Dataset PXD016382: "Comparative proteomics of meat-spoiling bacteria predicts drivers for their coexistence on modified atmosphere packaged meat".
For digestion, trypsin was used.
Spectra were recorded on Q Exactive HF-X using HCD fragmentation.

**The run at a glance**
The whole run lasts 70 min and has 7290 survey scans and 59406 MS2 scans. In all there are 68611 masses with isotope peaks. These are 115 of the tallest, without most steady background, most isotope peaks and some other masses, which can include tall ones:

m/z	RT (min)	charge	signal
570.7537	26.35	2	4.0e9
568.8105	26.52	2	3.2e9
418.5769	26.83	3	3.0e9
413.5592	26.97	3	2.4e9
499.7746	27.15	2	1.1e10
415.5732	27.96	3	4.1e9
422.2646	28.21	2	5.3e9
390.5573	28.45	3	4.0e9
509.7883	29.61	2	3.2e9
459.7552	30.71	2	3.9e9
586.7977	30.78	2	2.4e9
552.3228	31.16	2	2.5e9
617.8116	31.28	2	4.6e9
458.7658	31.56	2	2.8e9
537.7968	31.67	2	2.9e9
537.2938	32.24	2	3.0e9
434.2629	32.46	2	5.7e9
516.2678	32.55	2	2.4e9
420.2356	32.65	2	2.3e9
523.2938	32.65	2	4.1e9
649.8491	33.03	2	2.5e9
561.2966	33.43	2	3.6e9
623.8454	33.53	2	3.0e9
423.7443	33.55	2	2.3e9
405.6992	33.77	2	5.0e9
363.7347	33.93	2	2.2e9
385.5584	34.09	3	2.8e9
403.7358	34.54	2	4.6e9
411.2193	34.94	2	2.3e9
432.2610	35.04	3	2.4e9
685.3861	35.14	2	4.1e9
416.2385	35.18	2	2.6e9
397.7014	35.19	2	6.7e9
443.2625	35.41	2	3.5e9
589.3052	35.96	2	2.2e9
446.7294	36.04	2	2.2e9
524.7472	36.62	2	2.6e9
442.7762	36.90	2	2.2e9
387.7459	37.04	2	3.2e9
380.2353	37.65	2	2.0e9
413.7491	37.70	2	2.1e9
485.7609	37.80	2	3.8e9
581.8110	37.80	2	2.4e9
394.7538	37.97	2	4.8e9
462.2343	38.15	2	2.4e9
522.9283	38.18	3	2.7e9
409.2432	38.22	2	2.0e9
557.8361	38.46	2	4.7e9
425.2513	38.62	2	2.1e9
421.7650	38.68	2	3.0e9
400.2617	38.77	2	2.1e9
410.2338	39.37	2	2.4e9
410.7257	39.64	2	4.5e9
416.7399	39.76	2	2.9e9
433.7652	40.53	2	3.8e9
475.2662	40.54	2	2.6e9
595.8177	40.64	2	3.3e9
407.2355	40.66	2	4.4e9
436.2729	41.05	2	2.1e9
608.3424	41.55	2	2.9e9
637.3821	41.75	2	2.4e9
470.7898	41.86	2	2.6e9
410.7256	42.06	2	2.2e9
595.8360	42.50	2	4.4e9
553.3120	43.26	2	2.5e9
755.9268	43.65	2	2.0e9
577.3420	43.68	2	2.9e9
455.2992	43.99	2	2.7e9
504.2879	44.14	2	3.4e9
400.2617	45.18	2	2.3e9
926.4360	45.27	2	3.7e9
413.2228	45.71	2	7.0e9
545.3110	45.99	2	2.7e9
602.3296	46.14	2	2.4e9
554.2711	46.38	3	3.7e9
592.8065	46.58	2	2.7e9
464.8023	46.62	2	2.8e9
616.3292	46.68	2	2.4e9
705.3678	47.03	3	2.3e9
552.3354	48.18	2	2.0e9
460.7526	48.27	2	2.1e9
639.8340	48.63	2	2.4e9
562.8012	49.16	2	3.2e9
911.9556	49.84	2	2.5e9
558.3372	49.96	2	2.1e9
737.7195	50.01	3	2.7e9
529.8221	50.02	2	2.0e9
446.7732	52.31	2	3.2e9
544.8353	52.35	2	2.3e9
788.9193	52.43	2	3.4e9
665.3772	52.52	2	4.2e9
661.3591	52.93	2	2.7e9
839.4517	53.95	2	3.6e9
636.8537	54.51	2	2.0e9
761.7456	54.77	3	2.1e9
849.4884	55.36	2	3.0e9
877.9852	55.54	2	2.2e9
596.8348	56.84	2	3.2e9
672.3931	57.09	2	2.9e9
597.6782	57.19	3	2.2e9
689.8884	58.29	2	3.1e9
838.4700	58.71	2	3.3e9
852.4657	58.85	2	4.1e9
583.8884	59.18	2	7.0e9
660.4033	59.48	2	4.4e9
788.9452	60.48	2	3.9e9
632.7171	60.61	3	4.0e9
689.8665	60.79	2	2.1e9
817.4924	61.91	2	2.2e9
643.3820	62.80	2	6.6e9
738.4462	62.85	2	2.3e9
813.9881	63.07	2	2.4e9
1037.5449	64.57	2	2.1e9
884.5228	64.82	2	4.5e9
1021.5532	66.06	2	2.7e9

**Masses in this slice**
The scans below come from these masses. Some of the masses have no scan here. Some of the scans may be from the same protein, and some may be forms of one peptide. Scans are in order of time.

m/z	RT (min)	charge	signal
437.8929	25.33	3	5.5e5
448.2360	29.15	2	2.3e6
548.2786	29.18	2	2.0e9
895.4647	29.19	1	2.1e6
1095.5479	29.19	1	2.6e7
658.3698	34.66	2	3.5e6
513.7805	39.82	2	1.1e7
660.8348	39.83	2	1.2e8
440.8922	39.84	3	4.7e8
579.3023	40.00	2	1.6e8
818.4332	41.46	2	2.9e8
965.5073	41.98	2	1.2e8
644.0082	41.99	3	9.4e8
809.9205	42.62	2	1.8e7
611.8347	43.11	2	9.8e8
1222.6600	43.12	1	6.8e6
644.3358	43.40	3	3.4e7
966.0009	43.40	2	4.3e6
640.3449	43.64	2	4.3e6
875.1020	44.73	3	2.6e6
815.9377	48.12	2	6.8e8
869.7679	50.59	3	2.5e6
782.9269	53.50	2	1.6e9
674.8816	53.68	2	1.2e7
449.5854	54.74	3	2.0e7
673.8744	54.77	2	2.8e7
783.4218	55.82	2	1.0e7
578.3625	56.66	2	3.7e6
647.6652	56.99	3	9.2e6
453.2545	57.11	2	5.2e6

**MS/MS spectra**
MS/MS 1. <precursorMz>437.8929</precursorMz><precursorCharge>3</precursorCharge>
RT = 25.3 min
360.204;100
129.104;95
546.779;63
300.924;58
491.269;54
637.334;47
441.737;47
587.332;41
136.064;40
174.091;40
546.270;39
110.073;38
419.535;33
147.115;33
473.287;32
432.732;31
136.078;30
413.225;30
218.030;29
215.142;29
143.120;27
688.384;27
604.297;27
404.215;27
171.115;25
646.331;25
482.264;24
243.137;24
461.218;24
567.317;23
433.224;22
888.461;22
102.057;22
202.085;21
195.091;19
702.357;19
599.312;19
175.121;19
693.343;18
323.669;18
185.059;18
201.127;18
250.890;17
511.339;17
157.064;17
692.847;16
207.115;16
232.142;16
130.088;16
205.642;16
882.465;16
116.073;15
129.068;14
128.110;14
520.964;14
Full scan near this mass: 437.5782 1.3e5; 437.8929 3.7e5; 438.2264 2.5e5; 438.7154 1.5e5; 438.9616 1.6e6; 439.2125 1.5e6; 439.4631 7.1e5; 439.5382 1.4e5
Fragment ions: 102.057 [immonium E] | 110.073 [immonium H] | 129.068 [internal GA] | 143.120 [internal IG-CO] | 171.115 [internal IG] | 174.091 [a2] | 175.121 [y1] | 185.059 [b2-NH3] | 195.091 [internal GH] | 202.085 [b2] | 232.142 [y2] | 360.204 [y4] | 404.215 [y8-H2O++] | 413.225 [y8++] | 432.732 [y9-H2O++] | 433.224 [y9-NH3++] | 441.737 [y9++] | 473.287 [y5] | 482.264 [y10-H2O++] | 491.269 [y10++] | 587.332 [y6] | 599.312 [y12++] | 688.384 [y7] | 882.465 [y9]
Leading candidate: NSEVGHTNIGAGR
Confidence: firm, 99%
Other candidates: none found
Protein: 2,3-bisphosphoglycerate-independent phosphoglycerate mutase (pgm, A0A2X0R8V4)

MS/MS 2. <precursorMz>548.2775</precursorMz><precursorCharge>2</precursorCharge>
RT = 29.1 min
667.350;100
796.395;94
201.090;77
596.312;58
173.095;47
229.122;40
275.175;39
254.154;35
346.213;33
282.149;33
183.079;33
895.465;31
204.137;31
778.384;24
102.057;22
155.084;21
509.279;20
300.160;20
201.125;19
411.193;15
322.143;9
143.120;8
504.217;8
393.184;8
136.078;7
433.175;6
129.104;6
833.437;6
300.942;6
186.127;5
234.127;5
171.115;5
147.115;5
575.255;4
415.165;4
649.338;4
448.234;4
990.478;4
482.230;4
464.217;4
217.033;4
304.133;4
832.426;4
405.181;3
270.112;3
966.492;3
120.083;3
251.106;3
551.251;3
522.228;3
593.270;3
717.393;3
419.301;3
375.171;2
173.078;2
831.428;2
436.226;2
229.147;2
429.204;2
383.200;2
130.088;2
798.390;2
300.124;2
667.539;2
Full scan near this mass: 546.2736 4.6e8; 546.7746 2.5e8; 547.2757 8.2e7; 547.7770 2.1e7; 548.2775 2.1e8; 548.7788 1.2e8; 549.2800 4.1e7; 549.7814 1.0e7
Fragment ions: 102.057 [a1] | 129.104 [y1-H2O] | 130.088 [y1-NH3] | 136.078 [immonium Y] | 143.120 [internal AV-CO] | 147.115 [y1] | 171.115 [internal AV] | 173.095 [a2] | 183.079 [b2-H2O] | 186.127 [y2-H2O] | 201.090 [b2] | 201.125 [internal VE-CO] | 204.137 [y2] | 229.122 [internal VE] | 251.106 [internal SY] | 275.175 [y3] | 282.149 [b3-H2O] | 300.160 [b3] | 304.133 [internal ASY-H2O] | 322.143 [internal ASY] | 346.213 [y4] | 393.184 [internal ASYA] | 411.193 [b4-H2O] | 429.204 [b4] | 448.234 [y9++] | 482.230 [b5-H2O] | 509.279 [y5] | 596.312 [y6] | 649.338 [y7-H2O] | 667.350 [y7] | 778.384 [y8-H2O] | 796.395 [y8] | 895.465 [y9]
Leading candidate: EAVEASYAAGK
Confidence: firm, 99%
Other candidates: none found
Protein: 2,3-bisphosphoglycerate-independent phosphoglycerate mutase (pgm, A0A2X0R8V4)

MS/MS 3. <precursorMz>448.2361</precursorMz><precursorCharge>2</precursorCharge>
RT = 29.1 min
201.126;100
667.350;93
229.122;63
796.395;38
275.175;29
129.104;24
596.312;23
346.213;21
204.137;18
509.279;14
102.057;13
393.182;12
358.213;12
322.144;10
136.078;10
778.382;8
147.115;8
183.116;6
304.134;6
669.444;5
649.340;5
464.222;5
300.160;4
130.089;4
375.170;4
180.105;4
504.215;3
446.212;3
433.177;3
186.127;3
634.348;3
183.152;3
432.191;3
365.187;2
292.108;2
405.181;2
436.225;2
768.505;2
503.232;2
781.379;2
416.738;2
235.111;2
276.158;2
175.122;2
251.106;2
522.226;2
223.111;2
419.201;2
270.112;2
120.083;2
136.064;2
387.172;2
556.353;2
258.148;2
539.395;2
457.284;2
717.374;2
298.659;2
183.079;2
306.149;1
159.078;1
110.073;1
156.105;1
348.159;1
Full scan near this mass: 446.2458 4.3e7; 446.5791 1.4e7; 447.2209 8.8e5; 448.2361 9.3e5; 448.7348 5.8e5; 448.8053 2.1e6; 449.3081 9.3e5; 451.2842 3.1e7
Compared with scan 2, this peptide measures about 200.08 Da lighter. The two peak together, so the shorter may have broken off the longer in the ion source. Recurring here: scan 2's y1, y2, y3, y4, y5, y6, y7 and y8. Moved by the same mass: scan 2's b4 to 229.122 (b2 here).
Fragment ions: 102.057 [immonium E] | 129.104 [y1-H2O] | 130.089 [y1-NH3] | 136.078 [immonium Y] | 147.115 [y1] | 159.078 [internal AS] | 186.127 [y2-H2O] | 201.126 [a2] | 204.137 [y2] | 223.111 [internal SY-CO] | 229.122 [b2] | 235.111 [internal YA] | 251.106 [internal SY] | 258.148 [y3-NH3] | 275.175 [y3] | 298.659 [y6++] | 300.160 [b3] | 304.134 [internal ASY-H2O] | 306.149 [internal YAA] | 322.144 [internal ASY] | 346.213 [y4] | 393.182 [internal ASYA] | 509.279 [y5] | 596.312 [y6] | 649.340 [y7-H2O] | 667.350 [y7] | 778.382 [y8-H2O] | 796.395 [y8]
Leading candidate: VEASYAAGK
Confidence: firm, 99%
Other candidates: none found
Protein: 2,3-bisphosphoglycerate-independent phosphoglycerate mutase (pgm, A0A2X0R8V4)

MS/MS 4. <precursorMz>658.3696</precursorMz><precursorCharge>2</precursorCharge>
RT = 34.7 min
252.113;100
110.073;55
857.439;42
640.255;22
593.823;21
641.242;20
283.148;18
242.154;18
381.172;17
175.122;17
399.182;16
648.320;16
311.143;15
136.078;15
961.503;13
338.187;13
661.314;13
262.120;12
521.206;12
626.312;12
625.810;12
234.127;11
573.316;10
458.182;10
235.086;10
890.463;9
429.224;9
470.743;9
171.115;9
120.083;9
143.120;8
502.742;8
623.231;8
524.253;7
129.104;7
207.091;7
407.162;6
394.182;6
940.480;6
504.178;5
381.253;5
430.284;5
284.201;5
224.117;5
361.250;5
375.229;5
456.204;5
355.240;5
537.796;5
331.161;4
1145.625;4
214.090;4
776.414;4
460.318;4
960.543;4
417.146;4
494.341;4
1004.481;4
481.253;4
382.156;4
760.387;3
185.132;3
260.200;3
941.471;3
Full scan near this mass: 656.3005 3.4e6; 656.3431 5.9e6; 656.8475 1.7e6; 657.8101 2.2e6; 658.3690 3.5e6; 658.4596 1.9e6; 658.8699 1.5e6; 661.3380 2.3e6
Fragment ions: 120.083 [immonium F] | 143.120 [a2] | 171.115 [b2] | 175.122 [y1] | 242.154 [b3] | 355.240 [b4] | 481.253 [y8++] | 537.796 [y9++] | 573.316 [y10++] | 648.320 [y5] | 776.414 [y6] | 890.463 [y7] | 961.503 [y8] | 1145.625 [y10]
Leading candidate: AVALANKPNFDR
Confidence: firm, 99%
Other candidates: none found
Protein: 2,3-bisphosphoglycerate-independent phosphoglycerate mutase (pgm, A0A2X0R8V4)

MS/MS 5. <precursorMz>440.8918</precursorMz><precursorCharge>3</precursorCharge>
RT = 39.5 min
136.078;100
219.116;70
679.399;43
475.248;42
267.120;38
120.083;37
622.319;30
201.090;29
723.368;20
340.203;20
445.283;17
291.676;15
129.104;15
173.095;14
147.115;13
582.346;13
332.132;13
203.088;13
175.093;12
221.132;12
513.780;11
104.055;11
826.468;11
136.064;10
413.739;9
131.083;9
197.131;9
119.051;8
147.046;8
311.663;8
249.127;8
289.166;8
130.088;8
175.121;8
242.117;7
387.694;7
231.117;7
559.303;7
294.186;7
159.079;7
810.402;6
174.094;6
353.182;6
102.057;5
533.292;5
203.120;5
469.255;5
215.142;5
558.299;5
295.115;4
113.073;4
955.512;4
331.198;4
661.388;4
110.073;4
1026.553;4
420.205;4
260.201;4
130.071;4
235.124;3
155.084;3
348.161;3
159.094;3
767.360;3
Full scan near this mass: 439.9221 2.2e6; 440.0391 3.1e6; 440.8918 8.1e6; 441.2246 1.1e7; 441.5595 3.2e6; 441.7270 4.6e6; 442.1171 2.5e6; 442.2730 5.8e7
Fragment ions: 102.057 [immonium E] | 104.055 [immonium M] | 110.073 [immonium H] | 120.083 [immonium F] | 129.104 [y1-H2O] | 130.088 [y1-NH3] | 136.078 [immonium Y] | 147.115 [y1] | 173.095 [internal AE-CO] | 175.093 [internal MA-CO] | 201.090 [internal AE] | 203.088 [internal MA] | 235.124 [internal PH] | 260.201 [y2] | 267.120 [a2] | 291.676 [y5++] | 295.115 [b2] | 332.132 [internal MAE] | 340.203 [y6++] | 348.161 [internal AEF] | 413.739 [y7++] | 420.205 [internal PHGQ] | 445.283 [y4] | 469.255 [y8-H2O++] | 513.780 [y9++] | 533.292 [internal PHGQL] | 582.346 [y5] | 679.399 [y6] | 826.468 [y7] | 955.512 [y8] | 1026.553 [y9]
Leading candidate: YMAEFPHGQLK
Confidence: firm, 99%
Other candidates: none found
Protein: 2,3-bisphosphoglycerate-independent phosphoglycerate mutase (pgm, A0A2X0R8V4)
Further peaks fit a co-eluting peptide: ASTFWNR, 2+, precursor 441.22. Ions: 159.079 [b2] | 175.121 [y1] | 289.166 [y2] | 475.248 [y3] | 622.319 [y4] | 723.368 [y5] | 810.402 [y6]

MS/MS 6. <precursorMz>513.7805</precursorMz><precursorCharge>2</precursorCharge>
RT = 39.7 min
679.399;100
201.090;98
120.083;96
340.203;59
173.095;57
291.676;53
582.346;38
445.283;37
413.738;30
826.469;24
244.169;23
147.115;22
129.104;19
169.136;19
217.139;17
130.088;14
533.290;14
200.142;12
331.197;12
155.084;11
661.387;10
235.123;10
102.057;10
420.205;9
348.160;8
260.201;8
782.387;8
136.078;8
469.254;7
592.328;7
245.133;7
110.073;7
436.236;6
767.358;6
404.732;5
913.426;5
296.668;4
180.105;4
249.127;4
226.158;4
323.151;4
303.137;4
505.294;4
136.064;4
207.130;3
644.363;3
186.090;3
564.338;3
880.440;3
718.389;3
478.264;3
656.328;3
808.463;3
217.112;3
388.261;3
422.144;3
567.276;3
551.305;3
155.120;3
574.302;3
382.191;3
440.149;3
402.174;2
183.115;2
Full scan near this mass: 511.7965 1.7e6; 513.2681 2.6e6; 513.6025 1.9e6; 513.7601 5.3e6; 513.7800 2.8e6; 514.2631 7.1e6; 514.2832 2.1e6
Against scan 5, this peptide measures about 294.11 Da lighter. The two peak together, so the shorter may have broken off the longer in the ion source. Recurring here: scan 5's y2, y4, y5, y5++, y6, y6++, y7 and y7++.
Fragment ions: 102.057 [immonium E] | 110.073 [immonium H] | 120.083 [immonium F] | 129.104 [y1-H2O] | 130.088 [y1-NH3] | 147.115 [y1] | 173.095 [a2] | 186.090 [internal GQ] | 201.090 [b2] | 235.123 [internal PH] | 245.133 [internal FP] | 260.201 [y2] | 291.676 [y5++] | 323.151 [internal HGQ] | 340.203 [y6++] | 348.160 [b3] | 382.191 [internal FPH] | 388.261 [y3] | 413.738 [y7++] | 420.205 [internal PHGQ] | 436.236 [internal HGQL] | 445.283 [y4] | 469.254 [y8-H2O++] | 478.264 [y8++] | 533.290 [internal PHGQL] | 582.346 [y5] | 679.399 [y6] | 767.358 [b7] | 826.469 [y7] | 880.440 [b8]
Leading candidate: AEFPHGQLK
Confidence: firm, 99%
Other candidates: none found
Protein: 2,3-bisphosphoglycerate-independent phosphoglycerate mutase (pgm, A0A2X0R8V4)

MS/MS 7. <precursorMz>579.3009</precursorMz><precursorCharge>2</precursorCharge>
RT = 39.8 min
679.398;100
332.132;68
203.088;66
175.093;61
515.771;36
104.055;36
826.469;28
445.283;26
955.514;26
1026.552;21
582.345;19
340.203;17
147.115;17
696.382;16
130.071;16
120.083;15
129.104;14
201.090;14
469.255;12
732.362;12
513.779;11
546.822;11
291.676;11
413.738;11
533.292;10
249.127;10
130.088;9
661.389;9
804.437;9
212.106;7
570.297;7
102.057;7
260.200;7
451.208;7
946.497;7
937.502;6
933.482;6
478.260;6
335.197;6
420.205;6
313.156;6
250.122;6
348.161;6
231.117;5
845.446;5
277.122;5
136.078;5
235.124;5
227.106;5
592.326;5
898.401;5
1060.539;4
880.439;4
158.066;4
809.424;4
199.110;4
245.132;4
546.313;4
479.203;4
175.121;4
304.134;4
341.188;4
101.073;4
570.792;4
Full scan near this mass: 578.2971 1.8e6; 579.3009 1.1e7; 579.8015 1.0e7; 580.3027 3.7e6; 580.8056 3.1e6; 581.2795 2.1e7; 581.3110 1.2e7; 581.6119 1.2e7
Relative to scan 6, this peptide measures about 131.04 Da heavier. Shared peaks include scan 6's y4, y5, y5++, y6, y6++, y7, y7++ and y8++. Moved by the same mass: scan 6's b2 to 332.132 (b3 here), b3 to 479.203 (b4 here), b7 to 898.401 (b8 here).
Fragment ions: 101.073 [immonium Q] | 102.057 [immonium E] | 104.055 [immonium M] | 120.083 [immonium F] | 129.104 [y1-H2O] | 130.088 [y1-NH3] | 147.115 [y1] | 175.093 [a2] | 201.090 [internal AE] | 203.088 [b2] | 235.124 [internal PH] | 245.132 [internal FP] | 249.127 [internal EF-CO] | 260.200 [y2] | 277.122 [internal EF] | 291.676 [y5++] | 304.134 [a3] | 332.132 [b3] | 340.203 [y6++] | 348.161 [b6-H2O++] | 413.738 [y7++] | 420.205 [internal PHGQ] | 445.283 [y4] | 451.208 [a4] | 469.255 [y8-H2O++] | 478.260 [y8++] | 479.203 [b4] | 513.779 [y9++] | 533.292 [internal PHGQL] | 570.297 [precursor-H2O++] | 570.792 [precursor-NH3++] | 582.345 [y5] | 679.398 [y6] | 826.469 [y7] | 898.401 [b8] | 937.502 [y8-H2O] | 955.514 [y8] | 1026.552 [y9]
Leading candidate: MAEFPHGQLK
Confidence: firm, 99%
Other candidates: none found
Protein: 2,3-bisphosphoglycerate-independent phosphoglycerate mutase (pgm, A0A2X0R8V4)

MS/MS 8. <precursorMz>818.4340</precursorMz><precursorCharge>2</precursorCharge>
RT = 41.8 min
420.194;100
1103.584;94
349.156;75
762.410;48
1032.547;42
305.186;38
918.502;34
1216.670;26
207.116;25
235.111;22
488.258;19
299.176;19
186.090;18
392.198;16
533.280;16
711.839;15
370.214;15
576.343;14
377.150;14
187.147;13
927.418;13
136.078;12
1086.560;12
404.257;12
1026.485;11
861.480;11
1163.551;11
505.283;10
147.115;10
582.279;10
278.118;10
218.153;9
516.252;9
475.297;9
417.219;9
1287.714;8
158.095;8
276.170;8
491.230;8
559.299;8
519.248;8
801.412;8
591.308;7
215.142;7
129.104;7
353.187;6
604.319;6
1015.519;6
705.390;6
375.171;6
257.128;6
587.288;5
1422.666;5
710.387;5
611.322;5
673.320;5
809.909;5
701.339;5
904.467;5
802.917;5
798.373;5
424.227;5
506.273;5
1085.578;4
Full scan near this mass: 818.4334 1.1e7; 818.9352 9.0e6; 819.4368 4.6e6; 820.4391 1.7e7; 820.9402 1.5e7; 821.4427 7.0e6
Fragment ions: 129.104 [y1-H2O] | 136.078 [immonium Y] | 147.115 [y1] | 158.095 [internal NA-CO] | 186.090 [internal NA] | 207.116 [a2] | 218.153 [y2] | 235.111 [b2] | 278.118 [internal YN] | 299.176 [internal NAI] | 305.186 [y3] | 349.156 [b3] | 370.214 [internal NAIA] | 392.198 [a4] | 404.257 [y4] | 420.194 [b4] | 475.297 [y5] | 505.283 [a5] | 516.252 [b5-NH3] | 533.280 [b5] | 576.343 [y6] | 587.288 [b6-NH3] | 604.319 [b6] | 701.339 [b7-NH3] | 705.390 [y7] | 762.410 [y8] | 861.480 [y9] | 918.502 [y10] | 1015.519 [y11-NH3] | 1032.547 [y11] | 1085.578 [y12-H2O] | 1086.560 [y12-NH3] | 1103.584 [y12] | 1216.670 [y13] | 1287.714 [y14]
Leading candidate: AYNAIANGVGETAVSAK
Confidence: firm, 99%
Other candidates: none found
Protein: 2,3-bisphosphoglycerate-independent phosphoglycerate mutase (pgm, A0A2X0R8V4)

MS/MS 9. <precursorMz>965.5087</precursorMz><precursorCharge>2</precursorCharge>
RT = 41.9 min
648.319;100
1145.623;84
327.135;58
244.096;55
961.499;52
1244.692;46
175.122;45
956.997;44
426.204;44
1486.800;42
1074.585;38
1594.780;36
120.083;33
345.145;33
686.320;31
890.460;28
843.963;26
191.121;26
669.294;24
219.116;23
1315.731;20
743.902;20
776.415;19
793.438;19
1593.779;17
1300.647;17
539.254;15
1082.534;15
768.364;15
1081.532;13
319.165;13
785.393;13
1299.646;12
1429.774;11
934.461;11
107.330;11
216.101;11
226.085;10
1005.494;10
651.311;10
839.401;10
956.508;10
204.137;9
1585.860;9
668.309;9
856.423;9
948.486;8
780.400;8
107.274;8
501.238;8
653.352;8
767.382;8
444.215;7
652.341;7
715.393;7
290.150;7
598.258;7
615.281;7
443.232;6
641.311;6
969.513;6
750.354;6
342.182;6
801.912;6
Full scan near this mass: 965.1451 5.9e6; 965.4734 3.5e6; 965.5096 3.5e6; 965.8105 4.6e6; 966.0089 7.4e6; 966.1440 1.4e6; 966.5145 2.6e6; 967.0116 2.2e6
Relative to scan 4, the neutral mass is about 614.28 Da heavier. Recurring here: that scan's y1, y5, y6, y7, y8 and y10. Moved by the same mass: that scan's b2 to 785.393 (b8 here), b3 to 856.423 (b9 here), b4 to 969.513 (b10 here).
Fragment ions: 120.083 [immonium F] | 175.122 [y1] | 216.101 [a2] | 226.085 [b2-H2O] | 244.096 [b2] | 290.150 [y2] | 327.135 [b3-H2O] | 342.182 [internal VGNA] | 345.145 [b3] | 426.204 [b4-H2O] | 444.215 [b4] | 501.238 [b5] | 598.258 [b6-NH3] | 615.281 [b6] | 648.319 [y5] | 668.309 [b7-H2O] | 669.294 [b7-NH3] | 686.320 [b7] | 715.393 [y13++] | 743.902 [y14++] | 767.382 [b8-H2O] | 768.364 [b8-NH3] | 776.415 [y6] | 785.393 [b8] | 793.438 [y15++] | 839.401 [b9-NH3] | 843.963 [y16++] | 856.423 [b9] | 890.460 [y7] | 956.508 [precursor-H2O++] | 956.997 [precursor-NH3++] | 961.499 [y8] | 969.513 [b10] | 1074.585 [y9] | 1145.623 [y10] | 1244.692 [y11] | 1315.731 [y12] | 1429.774 [y13] | 1486.800 [y14] | 1585.860 [y15]
Leading candidate: NETVGNAVALANKPNFDR
Confidence: firm, 99%
Other candidates: none found
Protein: 2,3-bisphosphoglycerate-independent phosphoglycerate mutase (pgm, A0A2X0R8V4)

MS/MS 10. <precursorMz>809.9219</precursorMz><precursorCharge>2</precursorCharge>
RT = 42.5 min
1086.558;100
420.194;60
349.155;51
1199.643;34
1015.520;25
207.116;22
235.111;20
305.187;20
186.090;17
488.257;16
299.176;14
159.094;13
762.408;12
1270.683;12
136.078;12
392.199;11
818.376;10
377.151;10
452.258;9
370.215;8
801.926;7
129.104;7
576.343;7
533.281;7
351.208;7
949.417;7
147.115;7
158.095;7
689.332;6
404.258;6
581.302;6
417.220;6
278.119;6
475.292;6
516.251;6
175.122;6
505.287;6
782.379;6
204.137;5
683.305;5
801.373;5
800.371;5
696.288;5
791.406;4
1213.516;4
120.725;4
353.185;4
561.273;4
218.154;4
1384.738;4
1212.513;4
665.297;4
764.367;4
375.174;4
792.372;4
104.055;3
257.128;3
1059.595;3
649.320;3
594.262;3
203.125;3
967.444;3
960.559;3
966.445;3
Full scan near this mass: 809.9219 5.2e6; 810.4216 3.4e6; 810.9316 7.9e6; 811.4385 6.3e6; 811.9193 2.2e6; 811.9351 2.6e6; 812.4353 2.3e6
Relative to scan 8, the neutral mass is about 17.02 Da lighter. Recurring here: that scan's b5, y1, y2, y3, y4, y5, y6 and y8. Shifted by that mass: that scan's y11 to 1015.520, y12 to 1086.558, y13 to 1199.643, y14 to 1270.683.
Fragment ions: 129.104 [y1-H2O] | 136.078 [immonium Y] | 147.115 [y1] | 158.095 [internal NA-CO] | 186.090 [internal NA] | 207.116 [a2] | 218.154 [y2] | 235.111 [b2] | 278.119 [internal YN] | 299.176 [internal NAI] | 305.187 [y3] | 349.155 [b3] | 353.185 [internal AIAN[-17.0265]] | 370.215 [internal NAIA] | 392.199 [a4] | 404.258 [y4] | 420.194 [b4] | 475.292 [y5] | 505.287 [a5] | 516.251 [b5-NH3] | 533.281 [b5] | 576.343 [y6] | 762.408 [y8] | 1015.520 [y11] | 1086.558 [y12] | 1199.643 [y13] | 1270.683 [y14] | 1384.738 [y15]
Leading candidate: AYNAIAN[-17.0265]GVGETAVSAK
Confidence: fair, 70%
Other candidates: none found
Protein: 2,3-bisphosphoglycerate-independent phosphoglycerate mutase (pgm, A0A2X0R8V4), if the peptide is right

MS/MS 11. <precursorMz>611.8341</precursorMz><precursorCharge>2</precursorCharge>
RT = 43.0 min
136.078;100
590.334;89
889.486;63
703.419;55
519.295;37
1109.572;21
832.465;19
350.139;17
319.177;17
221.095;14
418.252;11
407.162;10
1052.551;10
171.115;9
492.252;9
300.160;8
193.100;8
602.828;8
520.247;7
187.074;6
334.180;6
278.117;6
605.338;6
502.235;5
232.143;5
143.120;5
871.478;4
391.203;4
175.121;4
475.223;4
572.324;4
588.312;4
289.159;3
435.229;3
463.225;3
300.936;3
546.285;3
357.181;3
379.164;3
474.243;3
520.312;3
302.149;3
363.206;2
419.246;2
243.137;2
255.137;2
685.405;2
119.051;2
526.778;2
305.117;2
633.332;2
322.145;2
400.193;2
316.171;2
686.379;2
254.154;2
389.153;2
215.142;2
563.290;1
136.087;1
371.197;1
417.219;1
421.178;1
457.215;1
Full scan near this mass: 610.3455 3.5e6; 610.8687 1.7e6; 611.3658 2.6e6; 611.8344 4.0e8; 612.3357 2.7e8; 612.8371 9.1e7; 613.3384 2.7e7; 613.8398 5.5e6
Fragment ions: 136.078 [immonium Y] | 143.120 [a2] | 171.115 [b2] | 175.121 [y1] | 187.074 [internal GE] | 193.100 [internal GY-CO] | 215.142 [internal EI-CO] | 221.095 [internal GY] | 232.143 [y2] | 243.137 [internal EI] | 278.117 [internal GYG] | 300.160 [internal GEI] | 302.149 [y3-NH3] | 316.171 [b3-H2O] | 319.177 [y3] | 334.180 [b3] | 350.139 [internal YGE] | 363.206 [a4] | 371.197 [internal GEIA] | 391.203 [b4] | 407.162 [internal GYGE] | 463.225 [internal YGEI] | 492.252 [a5] | 502.235 [b5-H2O] | 519.295 [y5] | 520.247 [b5] | 526.778 [y10++] | 546.285 [y11-H2O++] | 572.324 [y6-H2O] | 590.334 [y6] | 602.828 [precursor-H2O++] | 605.338 [a6] | 633.332 [b6] | 685.405 [y7-H2O] | 703.419 [y7] | 832.465 [y8] | 871.478 [y9-H2O] | 889.486 [y9] | 1052.551 [y10] | 1109.572 [y11]
Leading candidate: LGYGEIATVSGR
Confidence: firm, 99%
Other candidates: none found
Protein: 2,3-bisphosphoglycerate-independent phosphoglycerate mutase (pgm, A0A2X0R8V4)

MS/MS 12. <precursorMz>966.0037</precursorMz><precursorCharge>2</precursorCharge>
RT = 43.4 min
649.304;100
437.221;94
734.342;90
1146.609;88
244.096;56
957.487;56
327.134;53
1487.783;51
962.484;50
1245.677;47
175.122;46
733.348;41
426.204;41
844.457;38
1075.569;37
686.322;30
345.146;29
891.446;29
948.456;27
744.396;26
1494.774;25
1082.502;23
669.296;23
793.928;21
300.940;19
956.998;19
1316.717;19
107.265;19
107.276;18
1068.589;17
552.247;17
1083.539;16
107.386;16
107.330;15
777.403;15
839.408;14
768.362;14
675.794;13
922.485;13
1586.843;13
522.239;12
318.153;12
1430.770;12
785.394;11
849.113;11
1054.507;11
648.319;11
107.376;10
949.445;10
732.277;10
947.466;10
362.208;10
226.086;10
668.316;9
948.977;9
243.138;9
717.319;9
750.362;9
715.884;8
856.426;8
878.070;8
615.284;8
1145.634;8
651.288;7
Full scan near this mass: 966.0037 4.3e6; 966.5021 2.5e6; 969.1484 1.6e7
Against scan 9, this peptide measures about 0.99 Da heavier. Recurring here: scan 9's b2, b3, b6, b7, b8, b9 and y1. Moved by the same mass: scan 9's y5 to 649.304, y6 to 777.403, y7 to 891.446, y8 to 962.484, y9 to 1075.569.
Fragment ions: 175.122 [y1] | 226.086 [b2-H2O] | 244.096 [b2] | 327.134 [b3-H2O] | 345.146 [b3] | 426.204 [b4-H2O] | 437.221 [y3] | 552.247 [y4] | 615.284 [b6] | 649.304 [y5] | 668.316 [b7-H2O] | 669.296 [b7-NH3] | 686.322 [b7] | 715.884 [y13++] | 744.396 [y14++] | 768.362 [b8-NH3] | 777.403 [y6] | 785.394 [b8] | 793.928 [y15++] | 839.408 [b9-NH3] | 844.457 [y16++] | 856.426 [b9] | 891.446 [y7] | 956.998 [precursor-H2O++] | 957.487 [precursor-NH3++] | 962.484 [y8] | 1075.569 [y9] | 1146.609 [y10] | 1245.677 [y11] | 1316.717 [y12] | 1430.770 [y13] | 1487.783 [y14] | 1494.774 [b15] | 1586.843 [y15]
Leading candidate: NETVGNAVALANKPN[+0.9840]FDR
Confidence: firm, 99%
Other candidates: none found
Protein: 2,3-bisphosphoglycerate-independent phosphoglycerate mutase (pgm, A0A2X0R8V4)

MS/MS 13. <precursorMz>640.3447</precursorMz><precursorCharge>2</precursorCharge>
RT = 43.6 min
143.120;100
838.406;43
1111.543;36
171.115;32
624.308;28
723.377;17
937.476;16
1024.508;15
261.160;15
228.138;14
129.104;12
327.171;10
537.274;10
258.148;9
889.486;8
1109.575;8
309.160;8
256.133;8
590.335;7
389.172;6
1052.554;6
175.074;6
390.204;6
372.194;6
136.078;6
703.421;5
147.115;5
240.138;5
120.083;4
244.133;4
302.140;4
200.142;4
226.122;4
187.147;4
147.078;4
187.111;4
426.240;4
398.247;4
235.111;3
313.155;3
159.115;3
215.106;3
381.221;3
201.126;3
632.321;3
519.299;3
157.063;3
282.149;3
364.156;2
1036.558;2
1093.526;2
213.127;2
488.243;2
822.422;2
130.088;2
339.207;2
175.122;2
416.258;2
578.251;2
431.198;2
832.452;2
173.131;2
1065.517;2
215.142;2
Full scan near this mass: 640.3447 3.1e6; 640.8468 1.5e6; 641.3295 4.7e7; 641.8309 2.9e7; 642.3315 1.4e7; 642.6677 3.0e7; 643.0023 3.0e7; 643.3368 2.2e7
Relative to scan 11, the neutral mass is about 57.02 Da heavier. The peaks in common include that scan's y1, y5, y6, y7, y9, y10 and y11. Shifted by that mass: that scan's b2 to 228.138.
Fragment ions: 136.078 [immonium Y] | 143.120 [a1] | 171.115 [b1] | 175.122 [y1] | 200.142 [a2] | 226.122 [internal VSG-H2O] | 228.138 [b2] | 244.133 [internal VSG] | 519.299 [y5] | 590.335 [y6] | 703.421 [y7] | 889.486 [y9] | 1052.554 [y10] | 1109.575 [y11]
Leading candidate: [+57.0215]-LGYGEIATVSGR
Confidence: good, 85%
Other candidates: none found
Protein: 2,3-bisphosphoglycerate-independent phosphoglycerate mutase (pgm, A0A2X0R8V4)

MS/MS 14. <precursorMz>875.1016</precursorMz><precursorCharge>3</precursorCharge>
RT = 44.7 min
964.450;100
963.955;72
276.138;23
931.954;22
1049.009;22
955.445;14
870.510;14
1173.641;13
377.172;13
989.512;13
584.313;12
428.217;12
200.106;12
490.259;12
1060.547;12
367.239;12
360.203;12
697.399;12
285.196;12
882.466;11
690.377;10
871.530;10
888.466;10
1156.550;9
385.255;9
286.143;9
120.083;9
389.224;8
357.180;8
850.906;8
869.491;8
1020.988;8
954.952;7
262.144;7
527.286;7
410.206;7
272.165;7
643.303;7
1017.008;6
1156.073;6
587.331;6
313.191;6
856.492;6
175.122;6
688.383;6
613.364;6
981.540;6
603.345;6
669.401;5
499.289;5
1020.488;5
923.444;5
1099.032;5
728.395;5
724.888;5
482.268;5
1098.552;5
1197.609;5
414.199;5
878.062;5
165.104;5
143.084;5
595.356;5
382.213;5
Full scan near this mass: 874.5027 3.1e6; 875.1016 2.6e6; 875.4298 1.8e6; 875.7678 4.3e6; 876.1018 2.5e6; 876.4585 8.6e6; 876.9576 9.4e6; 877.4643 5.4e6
Relative to scan 1, the neutral mass is about 1311.63 Da heavier. Recurring here: that scan's y1, y4, y6, y7 and y9.
Fragment ions: 143.084 [b2] | 175.122 [y1] | 200.106 [b3] | 285.196 [a4] | 286.143 [internal GLD] | 313.191 [b4] | 357.180 [internal AGLD] | 360.203 [y4] | 367.239 [internal VGLP] | 410.206 [b5-H2O] | 428.217 [b5] | 482.268 [y10-H2O++] | 527.286 [b6] | 584.313 [b7] | 587.331 [y6] | 669.401 [a8] | 688.383 [y7] | 697.399 [b8] | 850.906 [y17++] | 882.466 [y9] | 931.954 [y19-CH4SO++] | 954.952 [y19-H2O++] | 955.445 [y19-NH3++] | 963.955 [y19++] | 964.450 [y19++ isotope] | 981.540 [y10] | 1017.008 [y21-CH4SO++] | 1020.488 [y20++] | 1020.988 [y20++ isotope] | 1049.009 [y21++] | 1098.552 [y22++] | 1197.609 [y12]
Leading candidate: AAGLDVGLPEGQM[+15.9949]GNSEVGHTNIGAGR
Confidence: firm, 99%
Other candidates: none found
Protein: 2,3-bisphosphoglycerate-independent phosphoglycerate mutase (pgm, A0A2X0R8V4)

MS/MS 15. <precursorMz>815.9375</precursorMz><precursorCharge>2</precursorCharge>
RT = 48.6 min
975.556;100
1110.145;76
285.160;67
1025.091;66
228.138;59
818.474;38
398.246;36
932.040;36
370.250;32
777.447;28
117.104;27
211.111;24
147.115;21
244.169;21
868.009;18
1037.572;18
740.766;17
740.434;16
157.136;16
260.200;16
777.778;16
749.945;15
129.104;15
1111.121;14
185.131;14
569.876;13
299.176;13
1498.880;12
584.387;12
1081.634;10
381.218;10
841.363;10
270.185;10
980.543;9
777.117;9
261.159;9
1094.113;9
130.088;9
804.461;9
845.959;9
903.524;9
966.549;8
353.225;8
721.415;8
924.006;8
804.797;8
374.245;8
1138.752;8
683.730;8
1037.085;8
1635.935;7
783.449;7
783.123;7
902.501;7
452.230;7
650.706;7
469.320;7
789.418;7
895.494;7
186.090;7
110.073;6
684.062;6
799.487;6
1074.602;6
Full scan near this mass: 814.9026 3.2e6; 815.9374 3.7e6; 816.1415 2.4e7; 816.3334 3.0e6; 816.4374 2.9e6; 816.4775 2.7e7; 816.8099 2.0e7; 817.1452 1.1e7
Fragment ions: 129.104 [y1-H2O] | 130.088 [y1-NH3] | 147.115 [y1] | 157.136 [a2] | 185.131 [b2] | 261.159 [y2] | 374.245 [y3] | 469.320 [y4-H2O] | 584.387 [y5] | 1074.602 [y9]
Leading candidate: AIADGEFQTNPILNK
Confidence: good, 90%
Other candidates: none found
Protein: 2,3-bisphosphoglycerate-independent phosphoglycerate mutase (pgm, A0A2X0R8V4)

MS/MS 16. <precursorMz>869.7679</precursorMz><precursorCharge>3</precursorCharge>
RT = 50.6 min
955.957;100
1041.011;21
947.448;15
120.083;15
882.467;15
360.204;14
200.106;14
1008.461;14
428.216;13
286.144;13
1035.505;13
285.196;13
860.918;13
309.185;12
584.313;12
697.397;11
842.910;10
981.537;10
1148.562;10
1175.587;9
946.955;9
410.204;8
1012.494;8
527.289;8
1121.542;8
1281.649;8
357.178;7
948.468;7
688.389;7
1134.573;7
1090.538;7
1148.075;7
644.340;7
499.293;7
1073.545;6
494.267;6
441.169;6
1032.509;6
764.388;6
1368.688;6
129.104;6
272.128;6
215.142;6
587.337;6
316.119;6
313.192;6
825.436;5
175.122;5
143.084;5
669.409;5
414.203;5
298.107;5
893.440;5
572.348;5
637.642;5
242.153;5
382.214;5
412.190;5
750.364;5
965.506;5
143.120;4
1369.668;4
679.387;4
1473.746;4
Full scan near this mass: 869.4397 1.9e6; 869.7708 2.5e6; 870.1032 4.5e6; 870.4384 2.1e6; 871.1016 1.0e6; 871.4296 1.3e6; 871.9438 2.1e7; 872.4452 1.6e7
Compared with scan 14, this peptide measures about 16.00 Da lighter. Recurring here: that scan's b7, b8, y1, y4, y6, y7, y9 and y10. Moved by the same mass, divided by the ion's charge: that scan's y17++ to 842.910, y19++ to 955.957, y20++ to 1012.494, y21++ to 1041.011, y22++ to 1090.538.
Fragment ions: 143.084 [b2] | 175.122 [y1] | 200.106 [b3] | 242.153 [internal AGL] | 272.128 [internal DVG] | 285.196 [a4] | 286.144 [internal GLD] | 313.192 [b4] | 360.204 [y4] | 410.204 [b5-H2O] | 412.190 [internal PEGQ] | 428.216 [b5] | 499.293 [a6] | 527.289 [b6] | 584.313 [b7] | 587.337 [y6] | 679.387 [b8-H2O] | 688.389 [y7] | 697.397 [b8] | 750.364 [y15++] | 825.436 [y8] | 842.910 [y17++] | 882.467 [y9] | 946.955 [y19-H2O++] | 947.448 [y19-NH3++] | 955.957 [y19++] | 981.537 [y10] | 1012.494 [y20++] | 1032.509 [y21-NH3++] | 1041.011 [y21++] | 1090.538 [y22++] | 1148.075 [y23++] | 1368.688 [y14]
Leading candidate: AAGLDVGLPEGQMGNSEVGHTNIGAGR
Confidence: firm, 99%
Other candidates: none found
Protein: 2,3-bisphosphoglycerate-independent phosphoglycerate mutase (pgm, A0A2X0R8V4)
Further peaks fit a co-eluting peptide: EADFNTAQEKPAALIDESLDNSTK, 3+, precursor 869.77. Ions: 316.119 [b3] | 764.388 [y7] | 893.440 [y8] | 1008.461 [y9] | 1121.542 [y10]

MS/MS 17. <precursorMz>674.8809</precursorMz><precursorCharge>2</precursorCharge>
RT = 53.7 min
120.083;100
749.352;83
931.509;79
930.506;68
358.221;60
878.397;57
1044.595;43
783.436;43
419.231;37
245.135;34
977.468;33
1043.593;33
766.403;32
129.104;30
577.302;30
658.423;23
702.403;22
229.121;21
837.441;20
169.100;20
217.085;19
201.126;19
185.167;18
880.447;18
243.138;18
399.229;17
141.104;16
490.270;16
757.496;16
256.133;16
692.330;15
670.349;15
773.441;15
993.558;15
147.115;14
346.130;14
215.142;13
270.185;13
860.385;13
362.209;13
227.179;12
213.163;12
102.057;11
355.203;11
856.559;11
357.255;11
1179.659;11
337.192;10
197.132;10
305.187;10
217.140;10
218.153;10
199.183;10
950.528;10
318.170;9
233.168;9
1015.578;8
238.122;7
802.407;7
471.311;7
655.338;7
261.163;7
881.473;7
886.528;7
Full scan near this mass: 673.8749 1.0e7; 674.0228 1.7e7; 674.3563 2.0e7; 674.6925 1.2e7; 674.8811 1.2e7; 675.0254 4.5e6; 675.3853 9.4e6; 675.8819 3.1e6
Fragment ions: 102.057 [immonium E] | 120.083 [immonium F] | 129.104 [y1-H2O] | 147.115 [y1] | 217.085 [b2] | 346.130 [b3] | 658.423 [y6] | 757.496 [y7] | 856.559 [y8]
Leading candidate: TDEFVVPTVITK
Confidence: good, 90%
Other candidates: none found
Protein: 2,3-bisphosphoglycerate-independent phosphoglycerate mutase (pgm, A0A2X0R8V4)

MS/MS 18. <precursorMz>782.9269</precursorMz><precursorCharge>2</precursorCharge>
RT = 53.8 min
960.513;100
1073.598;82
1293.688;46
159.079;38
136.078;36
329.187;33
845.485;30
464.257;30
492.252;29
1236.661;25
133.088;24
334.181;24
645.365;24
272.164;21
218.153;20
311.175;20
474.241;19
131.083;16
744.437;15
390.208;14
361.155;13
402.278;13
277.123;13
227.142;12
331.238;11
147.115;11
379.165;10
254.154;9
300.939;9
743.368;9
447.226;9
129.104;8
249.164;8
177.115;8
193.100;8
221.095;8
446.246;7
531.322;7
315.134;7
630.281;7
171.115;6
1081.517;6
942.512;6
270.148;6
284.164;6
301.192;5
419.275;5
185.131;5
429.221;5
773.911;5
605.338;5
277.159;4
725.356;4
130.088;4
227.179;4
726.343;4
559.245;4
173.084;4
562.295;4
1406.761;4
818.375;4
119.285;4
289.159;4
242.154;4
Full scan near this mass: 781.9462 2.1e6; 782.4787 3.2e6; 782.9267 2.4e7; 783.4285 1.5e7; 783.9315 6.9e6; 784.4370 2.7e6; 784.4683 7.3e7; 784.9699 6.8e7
Fragment ions: 129.104 [y1-H2O] | 130.088 [y1-NH3] | 131.083 [a2] | 136.078 [immonium Y] | 147.115 [y1] | 159.079 [b2] | 171.115 [internal LG] | 185.131 [internal AL] | 193.100 [internal GY-CO] | 218.153 [y2] | 221.095 [internal GY] | 242.154 [internal ALG] | 249.164 [internal YI-CO] | 254.154 [b3-H2O] | 272.164 [b3] | 277.159 [internal YI] | 301.192 [a4] | 311.175 [b4-H2O] | 315.134 [internal NEA] | 329.187 [b4] | 331.238 [y3] | 334.181 [internal LGY] | 402.278 [y4] | 464.257 [a5] | 474.241 [b5-H2O] | 492.252 [b5] | 531.322 [y5] | 605.338 [b6] | 645.365 [y6] | 744.437 [y7] | 845.485 [y8] | 960.513 [y9] | 1073.598 [y10] | 1236.661 [y11] | 1293.688 [y12] | 1406.761 [y13]
Leading candidate: SALGYIDTVNEAIAK
Confidence: firm, 99%
Other candidates: none found
Protein: 2,3-bisphosphoglycerate-independent phosphoglycerate mutase (pgm, A0A2X0R8V4)

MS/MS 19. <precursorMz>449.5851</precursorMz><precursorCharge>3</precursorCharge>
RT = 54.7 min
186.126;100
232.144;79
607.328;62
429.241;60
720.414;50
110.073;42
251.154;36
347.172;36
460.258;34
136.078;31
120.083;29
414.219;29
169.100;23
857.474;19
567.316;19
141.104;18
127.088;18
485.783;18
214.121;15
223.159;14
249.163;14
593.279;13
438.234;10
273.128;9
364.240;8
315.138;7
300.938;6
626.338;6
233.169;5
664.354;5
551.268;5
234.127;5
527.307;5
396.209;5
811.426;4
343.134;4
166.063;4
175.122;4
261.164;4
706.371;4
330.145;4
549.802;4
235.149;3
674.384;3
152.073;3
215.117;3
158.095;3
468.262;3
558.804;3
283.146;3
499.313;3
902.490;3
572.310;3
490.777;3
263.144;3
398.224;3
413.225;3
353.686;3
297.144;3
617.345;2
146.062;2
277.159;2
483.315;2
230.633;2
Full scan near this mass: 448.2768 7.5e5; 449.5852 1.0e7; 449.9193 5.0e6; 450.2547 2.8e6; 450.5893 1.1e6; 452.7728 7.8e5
Fragment ions: 110.073 [immonium H] | 120.083 [immonium F] | 136.078 [immonium Y] | 158.095 [y1-NH3] | 175.122 [y1] | 186.126 [a2] | 214.121 [b2] | 215.117 [y2-NH3] | 223.159 [internal LH-CO] | 230.633 [y4++] | 232.144 [y2] | 233.169 [internal LF-CO] | 235.149 [internal VY-CO] | 249.163 [internal YL-CO] | 251.154 [internal LH] | 261.164 [internal LF] | 263.144 [internal VY] | 277.159 [internal YL] | 330.145 [y3-NH3] | 347.172 [y3] | 364.240 [internal LHL] | 398.224 [internal HLF] | 414.219 [internal YLH] | 429.241 [y7++] | 460.258 [y4] | 485.783 [y8++] | 527.307 [internal YLHL] | 558.804 [y9-NH3++] | 567.316 [y9++] | 607.328 [y5] | 720.414 [y6] | 857.474 [y7]
Leading candidate: NVYLHLFLDGR
Confidence: firm, 99%
Other candidates: none found
Protein: 2,3-bisphosphoglycerate-independent phosphoglycerate mutase (pgm, A0A2X0R8V4)

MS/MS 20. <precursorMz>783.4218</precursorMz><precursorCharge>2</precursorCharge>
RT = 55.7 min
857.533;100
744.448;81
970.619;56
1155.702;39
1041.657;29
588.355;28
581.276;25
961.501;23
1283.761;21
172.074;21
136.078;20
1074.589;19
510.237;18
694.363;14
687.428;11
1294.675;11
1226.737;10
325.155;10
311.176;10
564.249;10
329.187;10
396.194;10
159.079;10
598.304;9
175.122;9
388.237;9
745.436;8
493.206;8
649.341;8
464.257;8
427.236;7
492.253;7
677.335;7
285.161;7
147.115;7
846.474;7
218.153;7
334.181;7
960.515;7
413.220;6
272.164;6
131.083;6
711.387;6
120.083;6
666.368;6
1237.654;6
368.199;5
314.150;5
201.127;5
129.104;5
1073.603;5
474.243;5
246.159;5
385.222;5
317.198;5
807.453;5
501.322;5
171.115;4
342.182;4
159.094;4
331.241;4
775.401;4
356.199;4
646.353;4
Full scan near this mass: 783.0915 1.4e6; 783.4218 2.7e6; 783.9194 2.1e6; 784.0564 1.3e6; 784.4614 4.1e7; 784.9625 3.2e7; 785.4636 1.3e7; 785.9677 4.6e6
Against scan 18, this peptide measures about 0.99 Da heavier. The peaks in common include that scan's b2, b3, b4, b5, y1, y2 and y3. Shifted by that mass: scan 18's y6 to 646.353, y8 to 846.474, y9 to 961.501, y10 to 1074.589, y11 to 1237.654.
Fragment ions: 129.104 [y1-H2O] | 131.083 [a2] | 136.078 [immonium Y] | 147.115 [y1] | 159.079 [b2] | 201.127 [y2-NH3] | 218.153 [y2] | 272.164 [b3] | 311.176 [b4-H2O] | 329.187 [b4] | 331.241 [y3] | 464.257 [a5] | 474.243 [b5-H2O] | 492.253 [b5] | 646.353 [y6] | 846.474 [y8] | 961.501 [y9] | 1074.589 [y10] | 1237.654 [y11] | 1294.675 [y12]
Leading candidate: SALGYIDTVN[+0.9840]EAIAK
Confidence: good, 95%
Other candidates: none found
Protein: 2,3-bisphosphoglycerate-independent phosphoglycerate mutase (pgm, A0A2X0R8V4)

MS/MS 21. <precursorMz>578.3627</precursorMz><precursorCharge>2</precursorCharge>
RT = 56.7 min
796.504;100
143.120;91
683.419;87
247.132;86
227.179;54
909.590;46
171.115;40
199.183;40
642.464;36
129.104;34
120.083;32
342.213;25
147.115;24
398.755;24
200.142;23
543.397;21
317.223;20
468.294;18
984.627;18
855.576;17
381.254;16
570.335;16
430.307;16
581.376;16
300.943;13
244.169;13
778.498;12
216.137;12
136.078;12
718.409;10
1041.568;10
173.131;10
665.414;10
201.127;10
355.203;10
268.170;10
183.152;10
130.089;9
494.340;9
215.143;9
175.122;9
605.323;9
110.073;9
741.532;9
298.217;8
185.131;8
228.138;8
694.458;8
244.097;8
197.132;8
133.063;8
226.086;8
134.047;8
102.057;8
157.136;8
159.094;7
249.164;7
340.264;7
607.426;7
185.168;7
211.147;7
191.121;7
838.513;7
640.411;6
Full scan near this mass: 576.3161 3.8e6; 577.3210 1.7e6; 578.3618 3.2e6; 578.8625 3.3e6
Fragment ions: 134.047 [y1] | 216.137 [b2] | 247.132 [y2] | 268.170 [internal PVA] | 298.217 [internal AII] | 340.264 [internal III] | 342.213 [b7++] | 355.203 [internal SPVA] | 381.254 [internal PVAI] | 398.755 [b8++] | 494.340 [internal PVAII] | 570.335 [b6] | 607.426 [internal PVAIII] | 665.414 [b7-H2O] | 683.419 [b7] | 778.498 [b8-H2O] | 796.504 [b8] | 909.590 [b9]
Leading candidate: SKSPVAIIILD
Confidence: firm, 99%
Other candidates: none found
Protein: 2,3-bisphosphoglycerate-independent phosphoglycerate mutase (pgm, A0A2X0R8V4)

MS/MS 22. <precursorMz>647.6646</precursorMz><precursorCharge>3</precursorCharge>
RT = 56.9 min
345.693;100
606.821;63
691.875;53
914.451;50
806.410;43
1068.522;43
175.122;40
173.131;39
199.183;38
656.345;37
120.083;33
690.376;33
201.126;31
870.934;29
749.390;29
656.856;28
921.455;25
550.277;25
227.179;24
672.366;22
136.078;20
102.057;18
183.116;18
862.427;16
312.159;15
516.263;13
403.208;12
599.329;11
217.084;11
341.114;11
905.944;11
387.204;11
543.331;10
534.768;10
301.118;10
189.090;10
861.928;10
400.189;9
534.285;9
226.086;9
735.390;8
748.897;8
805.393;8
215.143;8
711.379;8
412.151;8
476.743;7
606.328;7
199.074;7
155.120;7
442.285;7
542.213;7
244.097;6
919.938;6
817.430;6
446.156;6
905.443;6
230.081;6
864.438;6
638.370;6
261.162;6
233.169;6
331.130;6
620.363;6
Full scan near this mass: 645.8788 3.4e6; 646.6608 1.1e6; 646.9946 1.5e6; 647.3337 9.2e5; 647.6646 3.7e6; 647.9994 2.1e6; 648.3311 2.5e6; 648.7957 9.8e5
Fragment ions: 102.057 [immonium E] | 120.083 [immonium F] | 173.131 [a2] | 175.122 [y1] | 183.116 [b2-H2O] | 189.090 [internal SE-CO] | 199.074 [internal SE-H2O] | 201.126 [b2] | 217.084 [internal SE] | 226.086 [internal EN-H2O] | 230.081 [internal ND] | 233.169 [internal IF-CO] | 244.097 [internal EN] | 261.162 [internal IF] | 301.118 [internal NDA] | 312.159 [b3-H2O] | 331.130 [internal SEN] | 345.693 [y5++] | 387.204 [y3] | 400.189 [internal NDAV] | 403.208 [y6++] | 446.156 [internal SEND] | 476.743 [y7++] | 516.263 [internal N[+0.9840]FRP] | 542.213 [b5-NH3] | 550.277 [y8++] | 606.821 [y9++] | 672.366 [y5-H2O] | 690.376 [y5] | 691.875 [y11++] | 749.390 [y12++] | 806.410 [y13++] | 861.928 [y14-H2O++] | 862.427 [y14-NH3++] | 870.934 [y14++] | 905.443 [y15-H2O++] | 905.944 [y15-NH3++] | 914.451 [y15++]
Leading candidate: LSENDAVIFFN[+0.9840]FRPDR
Confidence: firm, 99%
Other candidates: none found
Protein: 2,3-bisphosphoglycerate-independent phosphoglycerate mutase (pgm, A0A2X0R8V4)

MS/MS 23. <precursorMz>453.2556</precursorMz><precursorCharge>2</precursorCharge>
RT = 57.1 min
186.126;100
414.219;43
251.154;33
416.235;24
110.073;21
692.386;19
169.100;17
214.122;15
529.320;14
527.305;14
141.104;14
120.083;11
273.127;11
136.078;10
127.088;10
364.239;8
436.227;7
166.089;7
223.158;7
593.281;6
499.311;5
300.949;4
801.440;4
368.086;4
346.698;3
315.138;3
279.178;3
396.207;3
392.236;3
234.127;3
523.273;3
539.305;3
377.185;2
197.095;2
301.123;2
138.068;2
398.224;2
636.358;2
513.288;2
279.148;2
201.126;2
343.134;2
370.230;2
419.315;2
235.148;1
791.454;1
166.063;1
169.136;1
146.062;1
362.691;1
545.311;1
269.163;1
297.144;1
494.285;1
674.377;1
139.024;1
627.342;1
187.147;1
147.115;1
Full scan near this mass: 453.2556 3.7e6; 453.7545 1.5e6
Against scan 19, the neutral mass is about 441.24 Da lighter. Recurring here: that scan's b2. Shifted by that mass, divided by the ion's charge: that scan's y5 to 166.089 (y1 here), y6 to 279.178 (y2 here), y7 to 416.235 (y3 here), y9++ to 346.698 (y5++ here).
Fragment ions: 110.073 [immonium H] | 120.083 [immonium F] | 136.078 [immonium Y] | 166.089 [y1] | 186.126 [a2] | 197.095 [b2-NH3] | 214.122 [b2] | 223.158 [internal LH-CO] | 251.154 [internal LH] | 279.178 [y2] | 346.698 [y5++] | 364.239 [internal LHL] | 377.185 [b3] | 398.224 [y3-H2O] | 414.219 [internal YLH] | 416.235 [y3] | 513.288 [internal VYLH] | 527.305 [internal YLHL] | 529.320 [y4] | 692.386 [y5] | 791.454 [y6]
Leading candidate: NVYLHLF
Confidence: firm, 98%
Other candidates: none found
Protein: 2,3-bisphosphoglycerate-independent phosphoglycerate mutase (pgm, A0A2X0R8V4)

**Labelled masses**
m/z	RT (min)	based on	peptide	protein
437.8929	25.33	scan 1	NSEVGHTNIGAGR	pgm
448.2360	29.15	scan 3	VEASYAAGK	pgm
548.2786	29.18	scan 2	EAVEASYAAGK	pgm
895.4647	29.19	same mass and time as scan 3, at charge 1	VEASYAAGK	pgm
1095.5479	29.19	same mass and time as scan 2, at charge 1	EAVEASYAAGK	pgm
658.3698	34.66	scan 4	AVALANKPNFDR	pgm
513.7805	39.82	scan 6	AEFPHGQLK	pgm
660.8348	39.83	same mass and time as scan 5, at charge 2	YMAEFPHGQLK	pgm
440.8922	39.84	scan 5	YMAEFPHGQLK	pgm
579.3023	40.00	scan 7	MAEFPHGQLK	pgm
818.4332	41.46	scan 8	AYNAIANGVGETAVSAK	pgm
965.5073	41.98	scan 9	NETVGNAVALANKPNFDR	pgm
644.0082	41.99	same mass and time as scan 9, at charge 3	NETVGNAVALANKPNFDR	pgm
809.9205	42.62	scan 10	AYNAIAN[-17.0265]GVGETAVSAK (uncertain)	pgm, if the peptide is right
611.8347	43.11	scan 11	LGYGEIATVSGR	pgm
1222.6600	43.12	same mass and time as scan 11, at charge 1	LGYGEIATVSGR	pgm
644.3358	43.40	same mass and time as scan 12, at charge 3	NETVGNAVALANKPN[+0.9840]FDR	pgm
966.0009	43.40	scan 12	NETVGNAVALANKPN[+0.9840]FDR	pgm
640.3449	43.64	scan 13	[+57.0215]-LGYGEIATVSGR	pgm
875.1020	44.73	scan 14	AAGLDVGLPEGQM[+15.9949]GNSEVGHTNIGAGR	pgm
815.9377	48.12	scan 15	AIADGEFQTNPILNK	pgm
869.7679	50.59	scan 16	AAGLDVGLPEGQMGNSEVGHTNIGAGR	pgm
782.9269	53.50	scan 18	SALGYIDTVNEAIAK	pgm
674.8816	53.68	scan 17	TDEFVVPTVITK	pgm
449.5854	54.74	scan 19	NVYLHLFLDGR	pgm
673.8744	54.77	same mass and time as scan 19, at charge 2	NVYLHLFLDGR	pgm
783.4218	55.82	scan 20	SALGYIDTVN[+0.9840]EAIAK	pgm
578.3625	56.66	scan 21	SKSPVAIIILD	pgm
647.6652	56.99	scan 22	LSENDAVIFFN[+0.9840]FRPDR	pgm
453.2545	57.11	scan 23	NVYLHLF	pgm

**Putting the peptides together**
- Scans 1, 2, 3, 4, 5, 6, 7, 8, 9, 11, 12, 13, 14, 15, 16, 17, 18, 19, 20, 21, 22 and 23: 18 peptides of 2,3-bisphosphoglycerate-independent phosphoglycerate mutase (pgm, A0A2X0R8V4). These scans cover residues 2-12, 18-73, 85-99, 143-153, 159-185, 201-240 and 248-263 of its 509 residues. Scan 10 may belong here too.